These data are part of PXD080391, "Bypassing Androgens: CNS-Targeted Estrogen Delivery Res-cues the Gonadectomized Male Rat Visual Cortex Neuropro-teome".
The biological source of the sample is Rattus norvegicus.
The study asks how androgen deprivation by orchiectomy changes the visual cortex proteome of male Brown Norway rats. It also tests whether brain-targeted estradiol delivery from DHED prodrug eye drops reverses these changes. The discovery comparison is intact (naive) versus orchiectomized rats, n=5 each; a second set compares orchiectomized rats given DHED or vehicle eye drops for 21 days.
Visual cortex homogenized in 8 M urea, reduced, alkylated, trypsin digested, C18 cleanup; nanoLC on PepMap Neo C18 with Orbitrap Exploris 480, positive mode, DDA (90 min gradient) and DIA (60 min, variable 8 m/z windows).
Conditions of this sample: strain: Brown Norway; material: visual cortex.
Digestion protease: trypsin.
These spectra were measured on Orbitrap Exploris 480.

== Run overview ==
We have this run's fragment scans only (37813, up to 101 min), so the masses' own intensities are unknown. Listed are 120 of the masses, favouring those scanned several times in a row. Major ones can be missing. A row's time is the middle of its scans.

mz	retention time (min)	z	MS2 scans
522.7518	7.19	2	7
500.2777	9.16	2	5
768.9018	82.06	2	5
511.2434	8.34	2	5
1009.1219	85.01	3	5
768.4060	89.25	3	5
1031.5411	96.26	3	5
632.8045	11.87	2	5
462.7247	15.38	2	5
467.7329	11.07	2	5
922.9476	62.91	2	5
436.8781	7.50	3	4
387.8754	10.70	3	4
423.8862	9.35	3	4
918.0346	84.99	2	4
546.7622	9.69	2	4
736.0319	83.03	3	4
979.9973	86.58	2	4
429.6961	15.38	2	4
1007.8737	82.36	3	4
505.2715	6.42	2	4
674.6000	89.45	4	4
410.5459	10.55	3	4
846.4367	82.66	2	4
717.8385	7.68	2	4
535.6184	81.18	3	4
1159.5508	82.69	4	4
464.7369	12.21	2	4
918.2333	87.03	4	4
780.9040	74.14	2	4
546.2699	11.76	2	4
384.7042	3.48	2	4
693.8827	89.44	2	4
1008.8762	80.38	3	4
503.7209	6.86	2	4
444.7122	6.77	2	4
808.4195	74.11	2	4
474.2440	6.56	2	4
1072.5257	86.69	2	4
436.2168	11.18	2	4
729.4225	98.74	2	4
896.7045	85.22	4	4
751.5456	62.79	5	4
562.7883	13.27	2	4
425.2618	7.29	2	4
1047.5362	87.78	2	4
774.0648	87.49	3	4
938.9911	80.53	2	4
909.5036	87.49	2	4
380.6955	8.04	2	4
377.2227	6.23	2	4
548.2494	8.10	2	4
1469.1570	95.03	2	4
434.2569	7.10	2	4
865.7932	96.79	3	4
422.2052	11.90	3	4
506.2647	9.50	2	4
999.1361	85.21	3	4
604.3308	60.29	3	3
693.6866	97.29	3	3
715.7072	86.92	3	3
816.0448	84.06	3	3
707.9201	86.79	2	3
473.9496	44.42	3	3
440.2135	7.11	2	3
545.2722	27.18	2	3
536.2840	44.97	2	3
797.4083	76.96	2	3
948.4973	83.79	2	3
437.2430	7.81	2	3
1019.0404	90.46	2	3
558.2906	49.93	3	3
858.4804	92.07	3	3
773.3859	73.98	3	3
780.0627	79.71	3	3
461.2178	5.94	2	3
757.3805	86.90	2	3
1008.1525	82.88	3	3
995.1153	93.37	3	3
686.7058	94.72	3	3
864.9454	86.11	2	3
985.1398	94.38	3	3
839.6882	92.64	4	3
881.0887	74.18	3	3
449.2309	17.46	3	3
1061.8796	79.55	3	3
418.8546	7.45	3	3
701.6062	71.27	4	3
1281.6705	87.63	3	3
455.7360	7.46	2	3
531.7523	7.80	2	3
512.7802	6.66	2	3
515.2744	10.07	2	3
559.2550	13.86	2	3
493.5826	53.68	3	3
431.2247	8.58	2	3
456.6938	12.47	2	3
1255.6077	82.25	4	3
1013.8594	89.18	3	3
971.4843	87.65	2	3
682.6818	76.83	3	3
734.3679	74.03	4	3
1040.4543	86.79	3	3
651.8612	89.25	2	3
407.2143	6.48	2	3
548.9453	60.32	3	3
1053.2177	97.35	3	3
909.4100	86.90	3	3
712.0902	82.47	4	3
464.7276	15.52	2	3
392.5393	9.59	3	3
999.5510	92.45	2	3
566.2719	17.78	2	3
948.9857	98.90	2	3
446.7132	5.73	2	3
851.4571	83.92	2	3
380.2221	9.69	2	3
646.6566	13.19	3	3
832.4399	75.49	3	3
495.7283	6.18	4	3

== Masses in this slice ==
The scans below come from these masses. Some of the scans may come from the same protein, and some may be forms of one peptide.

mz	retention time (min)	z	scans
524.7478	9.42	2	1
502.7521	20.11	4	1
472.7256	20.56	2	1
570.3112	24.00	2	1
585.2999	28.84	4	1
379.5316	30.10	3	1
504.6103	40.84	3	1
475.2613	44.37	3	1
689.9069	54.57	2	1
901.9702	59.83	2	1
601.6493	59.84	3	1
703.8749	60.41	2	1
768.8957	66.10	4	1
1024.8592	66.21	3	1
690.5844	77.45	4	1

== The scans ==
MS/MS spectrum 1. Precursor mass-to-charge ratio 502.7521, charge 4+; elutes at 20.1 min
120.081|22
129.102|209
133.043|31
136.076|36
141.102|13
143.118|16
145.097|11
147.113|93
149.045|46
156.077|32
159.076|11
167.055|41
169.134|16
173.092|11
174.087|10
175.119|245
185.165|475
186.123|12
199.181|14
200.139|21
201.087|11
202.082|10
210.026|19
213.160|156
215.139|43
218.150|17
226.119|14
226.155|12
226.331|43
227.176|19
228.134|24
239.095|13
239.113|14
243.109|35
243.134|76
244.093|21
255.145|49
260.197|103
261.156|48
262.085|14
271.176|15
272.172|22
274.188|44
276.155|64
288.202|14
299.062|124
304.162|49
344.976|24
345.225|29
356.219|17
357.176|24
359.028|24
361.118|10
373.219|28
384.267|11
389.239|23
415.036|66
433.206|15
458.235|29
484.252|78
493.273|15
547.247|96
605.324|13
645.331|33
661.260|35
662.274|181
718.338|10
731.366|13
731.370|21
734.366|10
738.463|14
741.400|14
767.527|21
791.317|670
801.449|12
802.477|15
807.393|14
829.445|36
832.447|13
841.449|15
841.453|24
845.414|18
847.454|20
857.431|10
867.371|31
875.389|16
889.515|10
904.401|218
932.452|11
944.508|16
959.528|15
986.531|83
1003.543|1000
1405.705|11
Fragment annotation: a1 (133.043); y1 (175.119); a2 (262.085); b3 (361.118); y5 (645.331); y7 (841.453)
Top hit: C[Carbamidomethyl]EAVC[Carbamidomethyl]GKPKHPVDQVQR (confidence 50%); or anything else (confidence 50%)
Protein: Haptoglobin (Hp, P06866), if the peptide is right
Probable co-eluting peptide: VLEDNEER/2 at m/z 502.24, with b2 (213.160); y2 (304.162); y3 (433.206); y4 (547.247); y5 (662.274); y6 (791.317); y7 (904.401)

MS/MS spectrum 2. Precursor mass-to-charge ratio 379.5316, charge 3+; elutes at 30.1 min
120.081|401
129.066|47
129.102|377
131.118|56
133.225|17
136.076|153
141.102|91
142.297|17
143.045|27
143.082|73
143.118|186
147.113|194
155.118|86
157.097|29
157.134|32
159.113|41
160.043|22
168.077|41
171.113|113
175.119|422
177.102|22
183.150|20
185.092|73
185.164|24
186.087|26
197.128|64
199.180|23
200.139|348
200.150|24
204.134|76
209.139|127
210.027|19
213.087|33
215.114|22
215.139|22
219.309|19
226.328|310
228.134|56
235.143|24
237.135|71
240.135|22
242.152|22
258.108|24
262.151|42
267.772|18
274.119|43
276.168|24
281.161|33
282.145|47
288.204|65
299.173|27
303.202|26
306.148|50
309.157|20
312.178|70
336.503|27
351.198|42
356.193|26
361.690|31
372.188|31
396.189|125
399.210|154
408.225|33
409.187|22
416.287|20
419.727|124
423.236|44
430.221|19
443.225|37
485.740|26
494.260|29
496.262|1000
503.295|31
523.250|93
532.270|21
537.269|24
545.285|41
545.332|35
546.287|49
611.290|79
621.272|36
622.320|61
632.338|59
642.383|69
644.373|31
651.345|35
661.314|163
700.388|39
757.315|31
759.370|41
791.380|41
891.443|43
Fragment annotation: y1 (175.119); a2 (200.139); b2 (228.134); int LQG (299.173); y5^2 (306.148); y2 (312.178); b3 (356.193); b4-17 (396.189); y3 (399.210); y4 (496.262); y5 (611.290); y8-18 (891.443)
Top hit: NLQGLDPSHR (confidence 99%)
Protein: Cholecystokinin (Cck, P01355)
Probable co-eluting peptide: DPELGVK/2 at m/z 379.21, with y1 (147.113); b2 (213.087); y3 (303.202); y4 (416.287); y5 (545.332); y6 (642.383)

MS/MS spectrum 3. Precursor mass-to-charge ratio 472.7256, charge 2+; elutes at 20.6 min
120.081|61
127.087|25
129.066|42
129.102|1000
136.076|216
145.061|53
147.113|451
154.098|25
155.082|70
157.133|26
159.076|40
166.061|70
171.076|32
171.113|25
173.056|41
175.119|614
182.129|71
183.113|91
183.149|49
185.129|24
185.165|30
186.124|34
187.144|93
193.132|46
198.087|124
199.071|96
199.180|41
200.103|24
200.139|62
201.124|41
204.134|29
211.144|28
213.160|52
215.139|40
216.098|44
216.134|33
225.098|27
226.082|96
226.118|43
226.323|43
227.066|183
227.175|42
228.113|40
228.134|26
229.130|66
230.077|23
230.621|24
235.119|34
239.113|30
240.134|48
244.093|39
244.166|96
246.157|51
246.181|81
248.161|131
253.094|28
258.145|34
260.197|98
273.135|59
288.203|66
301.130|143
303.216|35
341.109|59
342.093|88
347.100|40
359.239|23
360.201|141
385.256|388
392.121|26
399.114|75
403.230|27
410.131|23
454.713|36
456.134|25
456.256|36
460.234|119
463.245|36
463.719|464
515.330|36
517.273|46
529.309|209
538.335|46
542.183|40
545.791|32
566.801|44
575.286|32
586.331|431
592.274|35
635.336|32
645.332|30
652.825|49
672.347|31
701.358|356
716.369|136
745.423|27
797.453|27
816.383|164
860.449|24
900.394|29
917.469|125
Fragment annotation: y1 (175.119); a2 (216.098); b2-18 (226.082); b2-17 (227.066); y4-17^2 (228.134); int DGG (230.077); b2 (244.093); y2 (288.203); b3-18 (341.109); b3-17 (342.093); y3 (385.256); b4-17 (399.114); b5-17 (456.134); prec-18^2 (463.719); y5 (529.309); b6-18 (542.183); y6 (586.331); y7 (701.358); y8 (816.383)
Top hit: QDDGGSPIR (confidence 99%)
Protein: Neural cell adhesion molecule 1 (Ncam1, P13596)

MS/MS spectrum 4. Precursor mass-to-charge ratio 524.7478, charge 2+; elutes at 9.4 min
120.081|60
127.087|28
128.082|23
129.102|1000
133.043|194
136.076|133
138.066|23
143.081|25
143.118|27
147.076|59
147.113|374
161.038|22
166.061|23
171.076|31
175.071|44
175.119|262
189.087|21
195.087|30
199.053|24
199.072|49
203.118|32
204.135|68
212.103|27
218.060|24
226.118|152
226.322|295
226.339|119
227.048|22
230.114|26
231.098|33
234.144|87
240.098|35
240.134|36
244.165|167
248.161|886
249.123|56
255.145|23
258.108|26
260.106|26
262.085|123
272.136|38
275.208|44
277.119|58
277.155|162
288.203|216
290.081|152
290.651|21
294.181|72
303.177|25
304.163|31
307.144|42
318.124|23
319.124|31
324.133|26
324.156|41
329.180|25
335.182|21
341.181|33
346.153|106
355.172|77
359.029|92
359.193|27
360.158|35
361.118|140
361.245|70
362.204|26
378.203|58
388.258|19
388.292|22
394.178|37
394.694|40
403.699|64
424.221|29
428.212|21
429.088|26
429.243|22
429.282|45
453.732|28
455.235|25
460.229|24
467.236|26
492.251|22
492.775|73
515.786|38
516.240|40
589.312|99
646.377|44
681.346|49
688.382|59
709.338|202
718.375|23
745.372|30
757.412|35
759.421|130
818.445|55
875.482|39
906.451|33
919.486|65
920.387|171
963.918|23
Fragment annotation: y1-18 (129.102); a1 (133.043); y1 (147.113); y2 (244.165); a2 (262.085); b2 (290.081); b3 (361.118); y4 (429.282); prec-17^2 (516.240); y5 (589.312); y6 (688.382); y7 (759.421)
Top hit: C[Carbamidomethyl]EAVC[Carbamidomethyl]GKPK (confidence 99%)
Protein: Haptoglobin (Hp, P06866)

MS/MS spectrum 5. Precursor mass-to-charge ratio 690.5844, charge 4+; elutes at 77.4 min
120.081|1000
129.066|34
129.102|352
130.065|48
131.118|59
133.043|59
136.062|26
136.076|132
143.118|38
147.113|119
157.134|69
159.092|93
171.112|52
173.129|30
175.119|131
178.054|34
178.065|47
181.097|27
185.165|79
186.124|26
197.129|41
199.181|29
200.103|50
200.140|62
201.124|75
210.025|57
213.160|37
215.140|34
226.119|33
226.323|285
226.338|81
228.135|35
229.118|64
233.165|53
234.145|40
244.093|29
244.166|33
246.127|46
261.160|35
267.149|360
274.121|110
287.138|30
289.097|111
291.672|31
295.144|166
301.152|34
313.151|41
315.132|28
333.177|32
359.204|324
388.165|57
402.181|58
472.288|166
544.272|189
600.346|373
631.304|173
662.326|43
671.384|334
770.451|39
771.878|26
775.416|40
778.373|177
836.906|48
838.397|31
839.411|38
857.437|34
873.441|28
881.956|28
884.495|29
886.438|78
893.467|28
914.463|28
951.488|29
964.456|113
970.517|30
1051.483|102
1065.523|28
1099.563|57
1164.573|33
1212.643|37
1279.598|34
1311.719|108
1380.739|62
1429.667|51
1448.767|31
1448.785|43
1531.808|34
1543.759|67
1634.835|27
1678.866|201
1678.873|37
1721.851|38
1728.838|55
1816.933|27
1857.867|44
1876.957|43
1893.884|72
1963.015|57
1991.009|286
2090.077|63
Fragment annotation: imm. F (120.081); y1-18 (129.102); imm. C(cam) (133.043); y1 (147.113); imm. W (159.092); int VAG (228.135); int AGD (244.093); a2 (267.149); b2 (295.144); int AGDA (315.132); y3 (333.177); int C[Carbamidomethyl]QV (388.165); int LC[Carbamidomethyl]Q (402.181); y5 (544.272); y6 (631.304); y7 (778.373); y8 (964.456); y9 (1051.483); y10 (1164.573); y11 (1279.598); y15 (1721.851); y17 (1893.884)
Top hit: FFLC[Carbamidomethyl]QVAGDAKDKDISWFSPNGEK (confidence 99%)
Protein: Neural cell adhesion molecule 1 (Ncam1, P13596)
Probable co-eluting peptide: LDLERETIELVHTEPTNVAQLPSR/4 at m/z 690.87, with y1 (175.119); b2 (229.118); y3 (359.204); y4 (472.288); y5 (600.346); y6 (671.384); y7 (770.451); b7 (857.437); y8 (884.495); b8 (970.517); b9 (1099.563); b10 (1212.643); b11 (1311.719); b12 (1448.767); b14 (1678.866); b16 (1876.957); b17 (1991.009); b18 (2090.077)

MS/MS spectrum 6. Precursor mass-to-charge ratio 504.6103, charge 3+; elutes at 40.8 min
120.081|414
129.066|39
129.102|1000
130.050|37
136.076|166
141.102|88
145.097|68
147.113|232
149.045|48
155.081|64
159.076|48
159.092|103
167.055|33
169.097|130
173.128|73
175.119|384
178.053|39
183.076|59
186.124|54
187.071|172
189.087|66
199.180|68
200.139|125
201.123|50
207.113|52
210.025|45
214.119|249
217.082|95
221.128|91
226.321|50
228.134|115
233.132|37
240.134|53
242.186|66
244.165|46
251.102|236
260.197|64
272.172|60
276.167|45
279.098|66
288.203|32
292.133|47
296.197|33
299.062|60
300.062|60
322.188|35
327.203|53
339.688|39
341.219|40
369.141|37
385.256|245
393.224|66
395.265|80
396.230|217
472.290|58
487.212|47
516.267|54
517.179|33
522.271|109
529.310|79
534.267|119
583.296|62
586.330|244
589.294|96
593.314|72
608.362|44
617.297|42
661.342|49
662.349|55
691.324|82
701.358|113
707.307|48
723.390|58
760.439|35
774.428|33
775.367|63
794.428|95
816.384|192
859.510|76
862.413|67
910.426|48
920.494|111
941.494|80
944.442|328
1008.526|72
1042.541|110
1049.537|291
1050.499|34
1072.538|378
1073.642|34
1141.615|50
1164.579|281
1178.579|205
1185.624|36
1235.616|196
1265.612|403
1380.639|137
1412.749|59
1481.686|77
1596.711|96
Relative to scan 3, this peptide measures about 567.37 Da heavier. The peaks in common include that scan's y1, y2, y3, y5, y6, y7 and y8.
Fragment annotation: y1 (175.119); a2 (186.124); b2 (214.119); y4-17^2 (228.134); y2 (288.203); b3 (327.203); int NLI (341.219); y3 (385.256); y4 (472.290); int KQDD (487.212); y5 (529.310); y6 (586.330); y11^2 (593.314); y7 (701.358); y8 (816.384); y9 (944.442); y10 (1072.538); y11 (1185.624); y13 (1412.749)
Top hit: VNLIKQDDGGSPIR (confidence 99%)
Protein: Neural cell adhesion molecule 1 (Ncam1, P13596)

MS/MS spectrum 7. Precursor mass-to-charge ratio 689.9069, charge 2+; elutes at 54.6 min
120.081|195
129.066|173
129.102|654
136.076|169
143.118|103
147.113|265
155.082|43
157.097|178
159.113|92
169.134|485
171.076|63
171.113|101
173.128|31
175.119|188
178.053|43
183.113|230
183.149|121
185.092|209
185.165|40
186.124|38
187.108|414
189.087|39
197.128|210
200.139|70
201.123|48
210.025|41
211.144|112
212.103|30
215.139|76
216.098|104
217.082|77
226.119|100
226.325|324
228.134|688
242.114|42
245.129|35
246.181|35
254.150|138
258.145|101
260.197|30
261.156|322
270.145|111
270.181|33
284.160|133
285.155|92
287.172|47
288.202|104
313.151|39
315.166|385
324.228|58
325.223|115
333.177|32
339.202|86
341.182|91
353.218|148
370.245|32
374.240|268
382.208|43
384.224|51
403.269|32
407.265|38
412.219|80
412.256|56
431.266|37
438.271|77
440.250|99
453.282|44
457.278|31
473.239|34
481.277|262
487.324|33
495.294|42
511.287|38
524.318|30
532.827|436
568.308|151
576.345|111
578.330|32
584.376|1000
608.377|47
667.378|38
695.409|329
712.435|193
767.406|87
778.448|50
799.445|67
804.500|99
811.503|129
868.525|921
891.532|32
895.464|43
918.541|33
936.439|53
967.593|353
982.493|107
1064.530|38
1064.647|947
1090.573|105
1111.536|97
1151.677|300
Fragment annotation: b2 (129.066); y1-18 (129.102); int AV-28 (143.118); y1 (147.113); int VG (157.097); int VS-28 (159.113); int PV-28 (169.134); int AV (171.113); int PI-28 (183.149); int SP (185.092); int VS (187.108); int PV (197.128); a3 (200.139); int PI (211.144); int QP (226.119); b3 (228.134); int PVG (254.150); int AVS (258.145); y2 (261.156); int VSP (284.160); int GVQ (285.155); a4 (287.172); b4 (315.166); int PIL (324.228); int QPI (339.202); int SPVG (341.182); int PVGV (353.218); y3 (374.240); int GVQP (382.208); a5 (384.224); b5 (412.219); int VQPI (438.271); int PVGVQ (481.277); y4 (487.324); b6 (511.287); y10-17^2 (524.318); y10^2 (532.827); b7 (568.308); y11^2 (576.345); int PVGVQP (578.330); y5 (584.376); b8 (667.378); y6-17 (695.409); y6 (712.435); y7 (811.503); y8 (868.525); y9 (967.593); y10 (1064.647); y11 (1151.677)
Top hit: GAVSPVGVQPILNK (confidence 99%)
Protein: Haptoglobin (Hp, P06866)

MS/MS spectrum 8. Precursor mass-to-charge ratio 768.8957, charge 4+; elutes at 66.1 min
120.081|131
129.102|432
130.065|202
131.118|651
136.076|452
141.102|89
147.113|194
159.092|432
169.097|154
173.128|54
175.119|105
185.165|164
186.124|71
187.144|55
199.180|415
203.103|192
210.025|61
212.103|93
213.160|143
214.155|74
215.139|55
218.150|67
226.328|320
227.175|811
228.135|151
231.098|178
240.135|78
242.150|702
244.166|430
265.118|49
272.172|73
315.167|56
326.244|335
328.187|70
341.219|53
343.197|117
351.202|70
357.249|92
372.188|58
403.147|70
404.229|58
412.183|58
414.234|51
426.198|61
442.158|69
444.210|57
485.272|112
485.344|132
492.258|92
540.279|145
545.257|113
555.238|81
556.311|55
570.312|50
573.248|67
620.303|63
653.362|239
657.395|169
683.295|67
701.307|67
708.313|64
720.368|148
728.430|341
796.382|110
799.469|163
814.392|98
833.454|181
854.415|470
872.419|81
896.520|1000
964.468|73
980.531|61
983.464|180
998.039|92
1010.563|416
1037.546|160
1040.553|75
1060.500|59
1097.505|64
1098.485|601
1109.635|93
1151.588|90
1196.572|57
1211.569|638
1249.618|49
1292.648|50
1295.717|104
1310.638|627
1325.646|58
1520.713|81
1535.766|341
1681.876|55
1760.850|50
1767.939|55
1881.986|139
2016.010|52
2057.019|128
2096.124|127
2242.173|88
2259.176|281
Fragment annotation: y1-18 (129.102); imm. Y (136.076); y1 (147.113); imm. W (159.092); a2 (214.155); int PAA (240.135); b2 (242.150); y2 (244.166); int LNS (315.167); b3 (343.197); y3 (357.249); int AGDK (372.188); int TEGD (403.147); int PAAGD (412.183); int GDKL (414.234); int LNSE (444.210); y4 (485.344); int PAAGDK (540.279); y6 (657.395); b7-18 (683.295); b7 (701.307); y7 (728.430); b8-18 (796.382); y8 (799.469); b8 (814.392); y9 (896.520); y18^2 (998.039); y10 (1010.563); b10-18 (1060.500); y11 (1109.635); y24-17^2 (1292.648); y12 (1295.717); b16-17 (1760.850); y16 (1767.939); y17 (1881.986); y19 (2096.124); y20-17 (2242.173); y20 (2259.176)
Top hit: LQTEGDGIYTLNSEKQWVNPAAGDKLPK (confidence 99%)
Protein: Haptoglobin (Hp, P06866)

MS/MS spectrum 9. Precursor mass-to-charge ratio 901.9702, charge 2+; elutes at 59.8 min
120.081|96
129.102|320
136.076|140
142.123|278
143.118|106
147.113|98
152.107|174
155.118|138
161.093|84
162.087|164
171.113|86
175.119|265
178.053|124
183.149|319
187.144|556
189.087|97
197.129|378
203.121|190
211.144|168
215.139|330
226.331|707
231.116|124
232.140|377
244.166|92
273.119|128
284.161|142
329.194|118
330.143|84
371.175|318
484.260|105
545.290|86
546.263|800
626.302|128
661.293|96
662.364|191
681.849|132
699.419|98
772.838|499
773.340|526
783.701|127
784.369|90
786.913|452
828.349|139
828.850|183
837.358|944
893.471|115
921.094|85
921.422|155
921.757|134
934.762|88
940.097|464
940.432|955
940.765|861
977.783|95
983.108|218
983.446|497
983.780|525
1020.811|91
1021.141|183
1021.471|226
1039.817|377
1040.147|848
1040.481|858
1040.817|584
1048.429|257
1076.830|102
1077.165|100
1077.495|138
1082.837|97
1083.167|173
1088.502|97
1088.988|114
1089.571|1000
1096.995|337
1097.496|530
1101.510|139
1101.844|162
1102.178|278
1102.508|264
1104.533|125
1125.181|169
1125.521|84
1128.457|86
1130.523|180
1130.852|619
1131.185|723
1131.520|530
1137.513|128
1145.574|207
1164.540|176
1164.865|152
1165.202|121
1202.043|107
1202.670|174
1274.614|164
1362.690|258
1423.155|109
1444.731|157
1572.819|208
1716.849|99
Fragment annotation: imm. Y (136.076); y1 (175.119); a2 (203.121); b2 (231.116); y2 (232.140); y3 (329.194); y10^2 (545.290); y6 (662.364); y12^2 (681.849); y14^2 (786.913); prec-17^2 (893.471); y10 (1089.571); y11 (1202.670); y12 (1362.690); y14 (1572.819)
Top hit: VMPIC[Carbamidomethyl]LPSKDYVAPGR (confidence 90%)
Protein: Haptoglobin (Hp, P06866)

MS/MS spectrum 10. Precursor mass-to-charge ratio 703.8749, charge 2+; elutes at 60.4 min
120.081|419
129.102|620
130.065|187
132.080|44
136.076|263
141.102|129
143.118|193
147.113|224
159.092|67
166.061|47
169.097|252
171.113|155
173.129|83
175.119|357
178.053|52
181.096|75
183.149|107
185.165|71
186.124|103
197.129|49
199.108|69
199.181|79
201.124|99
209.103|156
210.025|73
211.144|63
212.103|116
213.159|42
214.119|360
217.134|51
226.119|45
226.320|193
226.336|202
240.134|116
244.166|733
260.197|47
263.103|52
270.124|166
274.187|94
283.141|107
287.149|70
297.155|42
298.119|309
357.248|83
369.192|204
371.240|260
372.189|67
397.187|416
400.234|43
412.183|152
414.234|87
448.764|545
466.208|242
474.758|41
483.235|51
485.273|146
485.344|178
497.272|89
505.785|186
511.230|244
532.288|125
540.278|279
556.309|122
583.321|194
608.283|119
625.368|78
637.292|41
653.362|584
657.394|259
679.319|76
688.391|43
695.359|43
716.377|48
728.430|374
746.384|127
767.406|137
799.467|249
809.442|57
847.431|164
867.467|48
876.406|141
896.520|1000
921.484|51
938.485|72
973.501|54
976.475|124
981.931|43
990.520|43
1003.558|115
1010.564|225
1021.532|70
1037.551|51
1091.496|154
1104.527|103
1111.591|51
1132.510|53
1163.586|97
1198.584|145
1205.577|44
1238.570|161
Compared with scan 8, the neutral mass is about 1665.82 Da lighter. The peaks in common include scan 8's y2, y3, y4, y6, y7, y8, y9 and y10.
Fragment annotation: y1-18 (129.102); y1 (147.113); imm. W (159.092); int PAA (240.134); y2 (244.166); a2 (270.124); int NPA (283.141); int PAAG (297.155); b2 (298.119); y3 (357.248); a3 (369.192); int AGDK (372.189); b3 (397.187); y8^2 (400.234); int PAAGD (412.183); int GDKL (414.234); y9^2 (448.764); a4 (483.235); y4 (485.344); y10-17^2 (497.272); y10^2 (505.785); b4 (511.230); int PAAGDK (540.278); b5 (608.283); y6 (657.394); b6 (679.319); prec-17^2 (695.359); y7 (728.430); y8 (799.467); y9 (896.520); y10 (1010.564); b11 (1163.586)
Top hit: [Gln->pyro-Glu]-QWVNPAAGDKLPK (confidence 99%)
Protein: Haptoglobin (Hp, P06866)
Probable co-eluting peptide: AVFDETYPDPVR/2 at m/z 704.84, with b2 (171.113); y1 (175.119); y2 (274.187); y3 (371.240); y5 (583.321); y6 (746.384); y7 (847.431); y8 (976.475); y9 (1091.496); y10 (1238.570)

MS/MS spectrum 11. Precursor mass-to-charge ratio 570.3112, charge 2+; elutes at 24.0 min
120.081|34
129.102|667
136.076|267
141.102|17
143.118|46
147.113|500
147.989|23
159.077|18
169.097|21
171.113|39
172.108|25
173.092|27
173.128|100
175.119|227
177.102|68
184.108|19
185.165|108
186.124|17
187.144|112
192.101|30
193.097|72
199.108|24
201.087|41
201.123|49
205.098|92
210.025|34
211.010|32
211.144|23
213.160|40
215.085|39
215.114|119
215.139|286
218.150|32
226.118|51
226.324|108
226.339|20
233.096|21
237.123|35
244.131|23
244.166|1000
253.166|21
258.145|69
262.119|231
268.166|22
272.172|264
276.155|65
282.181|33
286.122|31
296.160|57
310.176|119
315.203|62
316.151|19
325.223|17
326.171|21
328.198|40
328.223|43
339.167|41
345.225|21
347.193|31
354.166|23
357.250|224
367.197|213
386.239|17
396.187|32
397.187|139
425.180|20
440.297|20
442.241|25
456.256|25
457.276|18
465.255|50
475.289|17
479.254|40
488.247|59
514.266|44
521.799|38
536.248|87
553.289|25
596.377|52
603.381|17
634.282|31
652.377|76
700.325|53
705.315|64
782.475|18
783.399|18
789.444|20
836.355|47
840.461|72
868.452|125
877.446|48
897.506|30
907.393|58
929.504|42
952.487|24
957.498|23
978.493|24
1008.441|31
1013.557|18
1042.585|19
Fragment annotation: a2 (143.118); b2 (171.113); y1 (175.119); y2 (272.172); b4 (440.297); y4 (488.247); b6 (652.377); y6 (700.325); a8 (840.461); b8 (868.452); y8-17 (952.487)
Top hit: AVLRPDSEPR (confidence 90%)
Protein: Cholecystokinin (Cck, P01355)
Probable co-eluting peptide: NKDSVPLAPAK/2 at m/z 570.32, with y1 (147.113); y2 (218.150); y3 (315.203); y4 (386.239); y6 (596.377); y8 (782.475); y9 (897.506)

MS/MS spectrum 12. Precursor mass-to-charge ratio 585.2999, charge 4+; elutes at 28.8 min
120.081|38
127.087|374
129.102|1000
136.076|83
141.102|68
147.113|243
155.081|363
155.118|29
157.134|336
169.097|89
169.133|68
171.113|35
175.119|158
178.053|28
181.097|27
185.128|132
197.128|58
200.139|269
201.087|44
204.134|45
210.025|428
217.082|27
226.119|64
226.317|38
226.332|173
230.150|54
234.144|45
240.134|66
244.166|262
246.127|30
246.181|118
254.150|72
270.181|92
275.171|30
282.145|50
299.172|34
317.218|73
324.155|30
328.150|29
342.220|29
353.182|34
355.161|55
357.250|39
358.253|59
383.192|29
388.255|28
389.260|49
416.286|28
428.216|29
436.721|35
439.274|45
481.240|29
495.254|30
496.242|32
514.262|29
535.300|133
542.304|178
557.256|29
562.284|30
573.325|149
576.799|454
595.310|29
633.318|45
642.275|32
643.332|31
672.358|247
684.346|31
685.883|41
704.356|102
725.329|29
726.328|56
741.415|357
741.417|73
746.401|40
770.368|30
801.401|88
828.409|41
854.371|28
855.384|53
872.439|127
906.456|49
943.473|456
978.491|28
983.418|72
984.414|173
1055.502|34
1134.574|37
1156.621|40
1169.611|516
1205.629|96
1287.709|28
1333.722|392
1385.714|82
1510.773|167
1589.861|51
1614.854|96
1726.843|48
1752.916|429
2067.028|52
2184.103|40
Fragment annotation: a2 (127.087); y1-18 (129.102); y1 (147.113); b2 (155.081); y2 (246.181); b3 (254.150); int PTE (328.150); int EPQ (355.161); b4 (383.192); int PAPTE (496.242); y10^2 (535.300); y5 (573.325); b6-17 (595.310); int PQESEA (642.275); y12^2 (643.332); y7 (741.415); b8 (828.409); y18^2 (978.491); y11 (1156.621); y14 (1510.773); y16 (1726.843); y19-18 (2067.028); y20 (2184.103)
Top hit: GPVETKSEPQESEAKPAPTEVK (confidence 99%)
Protein: Neural cell adhesion molecule 1 (Ncam1, P13596)

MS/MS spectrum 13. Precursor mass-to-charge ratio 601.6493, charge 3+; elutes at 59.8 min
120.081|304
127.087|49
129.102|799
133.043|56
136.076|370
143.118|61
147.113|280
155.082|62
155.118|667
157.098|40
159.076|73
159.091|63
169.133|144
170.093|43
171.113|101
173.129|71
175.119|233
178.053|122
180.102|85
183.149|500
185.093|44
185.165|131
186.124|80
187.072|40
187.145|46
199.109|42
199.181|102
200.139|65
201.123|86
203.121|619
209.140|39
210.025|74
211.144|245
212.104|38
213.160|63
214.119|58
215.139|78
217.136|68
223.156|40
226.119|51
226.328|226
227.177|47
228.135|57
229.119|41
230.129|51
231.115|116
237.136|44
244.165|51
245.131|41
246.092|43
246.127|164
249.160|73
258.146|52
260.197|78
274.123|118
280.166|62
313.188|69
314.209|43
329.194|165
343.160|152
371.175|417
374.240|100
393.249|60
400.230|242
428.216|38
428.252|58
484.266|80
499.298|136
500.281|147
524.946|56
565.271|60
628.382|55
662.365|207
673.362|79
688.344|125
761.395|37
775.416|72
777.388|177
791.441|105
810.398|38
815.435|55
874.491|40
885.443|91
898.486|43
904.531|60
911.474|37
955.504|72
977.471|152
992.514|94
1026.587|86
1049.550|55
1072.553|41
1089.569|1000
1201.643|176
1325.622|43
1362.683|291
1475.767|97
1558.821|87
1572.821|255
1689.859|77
Same neutral mass as scan 9, in a different charge state and at about the same time. Recurring here: that scan's b2, y1, y3, y6, y10, y12 and y14.
Fragment annotation: imm. C(cam) (133.043); imm. Y (136.076); y1 (175.119); a2 (203.121); int APG (226.119); b2 (231.115); int PSK (313.188); y3 (329.194); int PIC[Carbamidomethyl] (371.175); y4 (400.230); int PSKD (428.216); y5 (499.298); y14^3 (524.946); y6 (662.365); y7 (777.388); y9 (992.514); y10 (1089.569); y12 (1362.683); y13 (1475.767); y14 (1572.821)
Top hit: VMPIC[Carbamidomethyl]LPSKDYVAPGR (confidence 99%)
Protein: Haptoglobin (Hp, P06866)

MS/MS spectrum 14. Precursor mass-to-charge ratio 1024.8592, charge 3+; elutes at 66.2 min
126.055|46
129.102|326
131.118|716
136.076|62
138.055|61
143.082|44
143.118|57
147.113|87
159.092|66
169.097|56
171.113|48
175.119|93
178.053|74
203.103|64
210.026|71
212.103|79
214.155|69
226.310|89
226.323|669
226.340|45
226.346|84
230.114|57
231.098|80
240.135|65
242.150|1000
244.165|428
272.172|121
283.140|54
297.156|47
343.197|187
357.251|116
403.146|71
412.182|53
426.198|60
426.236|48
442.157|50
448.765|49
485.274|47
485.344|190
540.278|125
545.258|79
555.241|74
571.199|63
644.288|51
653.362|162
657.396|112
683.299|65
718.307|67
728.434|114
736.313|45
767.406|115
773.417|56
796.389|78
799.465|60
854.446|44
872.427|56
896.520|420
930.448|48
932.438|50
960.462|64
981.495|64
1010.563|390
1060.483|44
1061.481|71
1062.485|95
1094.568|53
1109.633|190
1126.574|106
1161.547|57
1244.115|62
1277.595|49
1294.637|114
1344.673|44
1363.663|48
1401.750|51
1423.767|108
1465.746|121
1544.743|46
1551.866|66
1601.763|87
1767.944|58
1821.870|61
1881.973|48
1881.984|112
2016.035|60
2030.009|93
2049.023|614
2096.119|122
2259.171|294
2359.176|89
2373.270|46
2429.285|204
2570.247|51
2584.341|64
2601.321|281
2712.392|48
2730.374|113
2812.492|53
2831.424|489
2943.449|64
The same neutral mass as scan 8, at another charge and at about the same time. Shared peaks include that scan's y8, y9, y10, y11, y16, y17, y19 and y20.
Fragment annotation: y1-18 (129.102); imm. Y (136.076); int AA (143.082); int GI-28 (143.118); y1 (147.113); imm. W (159.092); int PA (169.097); int GI (171.113); int TE-28 (203.103); int NP (212.103); a2 (214.155); int QT (230.114); int TE (231.098); int PAA (240.135); b2 (242.150); y2 (244.165); int NPA (283.140); int PAAG (297.156); b3 (343.197); y3 (357.251); int TEGD (403.146); int PAAGD (412.182); y9^2 (448.765); y4 (485.344); int PAAGDK (540.278); b6 (644.288); y6 (657.396); b7-18 (683.299); y7 (728.434); b8-18 (796.389); y8 (799.465); y9 (896.520); y10 (1010.563); b10-17 (1061.481); y11 (1109.633); y13 (1423.767); y14 (1551.866); y16 (1767.944); y17 (1881.984); y19 (2096.119); y20 (2259.171); y22 (2429.285); y24 (2601.321); y25-18 (2712.392); y25 (2730.374); y26 (2831.424)
Top hit: LQTEGDGIYTLNSEKQWVNPAAGDKLPK (confidence 99%)
Protein: Haptoglobin (Hp, P06866)

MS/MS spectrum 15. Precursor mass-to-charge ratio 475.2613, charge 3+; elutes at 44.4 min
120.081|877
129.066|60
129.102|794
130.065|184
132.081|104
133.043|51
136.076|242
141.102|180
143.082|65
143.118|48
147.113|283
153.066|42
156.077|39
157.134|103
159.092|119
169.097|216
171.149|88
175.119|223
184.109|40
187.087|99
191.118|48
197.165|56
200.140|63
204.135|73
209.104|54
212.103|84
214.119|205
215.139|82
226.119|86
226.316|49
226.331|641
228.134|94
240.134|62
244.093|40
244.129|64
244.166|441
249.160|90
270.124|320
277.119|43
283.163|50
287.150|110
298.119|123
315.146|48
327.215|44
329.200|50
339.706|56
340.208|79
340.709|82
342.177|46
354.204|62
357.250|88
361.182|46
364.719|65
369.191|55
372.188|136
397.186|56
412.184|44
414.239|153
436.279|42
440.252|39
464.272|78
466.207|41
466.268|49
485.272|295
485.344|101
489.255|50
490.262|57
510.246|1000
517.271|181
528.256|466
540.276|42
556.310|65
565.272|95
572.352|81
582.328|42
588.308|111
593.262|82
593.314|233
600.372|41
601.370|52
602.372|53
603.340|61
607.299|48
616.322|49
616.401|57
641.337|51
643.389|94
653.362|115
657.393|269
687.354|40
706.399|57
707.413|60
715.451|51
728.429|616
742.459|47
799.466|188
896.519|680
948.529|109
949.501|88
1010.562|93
Relative to scan 10, the neutral mass is about 17.03 Da heavier. Recurring here: that scan's y2, y3, y4, y6, y7, y8, y9 and y10. Moved by the same mass: scan 10's b2 to 315.146, b4 to 528.256.
Fragment annotation: y1-18 (129.102); y1 (147.113); imm. W (159.092); int PAA (240.134); int AGD (244.093); y2 (244.166); a2 (287.150); b2-17 (298.119); b2 (315.146); y6^2 (329.200); y3 (357.250); y7^2 (364.719); int AGDK (372.188); b3-17 (397.186); int PAAGD (412.184); y9-17^2 (440.252); y4 (485.344); b4-18 (510.246); b4 (528.256); int PAAGDK (540.276); y5 (600.372); b5-18 (607.299); y6 (657.393); y7 (728.429); y8 (799.466); y9 (896.519); y10 (1010.562)
Top hit: QWVNPAAGDKLPK (confidence 99%)
Protein: Haptoglobin (Hp, P06866)
Probable co-eluting peptide: GIRHEIININLK/3 at m/z 473.95, with b3 (327.215); b4 (464.272); b5 (593.314); y5 (601.370); b6 (706.399)

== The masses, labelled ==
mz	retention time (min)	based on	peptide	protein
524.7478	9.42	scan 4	C[Carbamidomethyl]EAVC[Carbamidomethyl]GKPK	Hp
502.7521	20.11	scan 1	C[Carbamidomethyl]EAVC[Carbamidomethyl]GKPKHPVDQVQR (uncertain)	Hp, if the peptide is right
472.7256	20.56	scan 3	QDDGGSPIR	Ncam1
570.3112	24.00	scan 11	AVLRPDSEPR	Cck
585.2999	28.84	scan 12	GPVETKSEPQESEAKPAPTEVK	Ncam1
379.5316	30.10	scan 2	NLQGLDPSHR	Cck
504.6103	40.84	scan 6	VNLIKQDDGGSPIR	Ncam1
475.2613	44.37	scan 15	QWVNPAAGDKLPK	Hp
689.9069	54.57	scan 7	GAVSPVGVQPILNK	Hp
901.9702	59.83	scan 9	VMPIC[Carbamidomethyl]LPSKDYVAPGR	Hp
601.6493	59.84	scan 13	VMPIC[Carbamidomethyl]LPSKDYVAPGR	Hp
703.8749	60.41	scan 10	[Gln->pyro-Glu]-QWVNPAAGDKLPK	Hp
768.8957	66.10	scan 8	LQTEGDGIYTLNSEKQWVNPAAGDKLPK	Hp
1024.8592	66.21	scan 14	LQTEGDGIYTLNSEKQWVNPAAGDKLPK	Hp
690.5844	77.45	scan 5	FFLC[Carbamidomethyl]QVAGDAKDKDISWFSPNGEK	Ncam1

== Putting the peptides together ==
- Scans 2 and 11: 2 peptides of Cholecystokinin (Cck, P01355). These scans cover residues 46-55 and 82-91 of its 115 residues.
- Scans 3, 5, 6 and 12: 4 peptides of Neural cell adhesion molecule 1 (Ncam1, P13596). These scans cover residues 38-61, 630-643 and 821-842 of its 858 residues.
- Scans 4, 7, 8, 9, 10, 13, 14 and 15: 5 peptides of Haptoglobin (Hp, P06866). These scans cover residues 58-94, 203-218 and 264-277 of its 347 residues. Scan 1 may belong here too.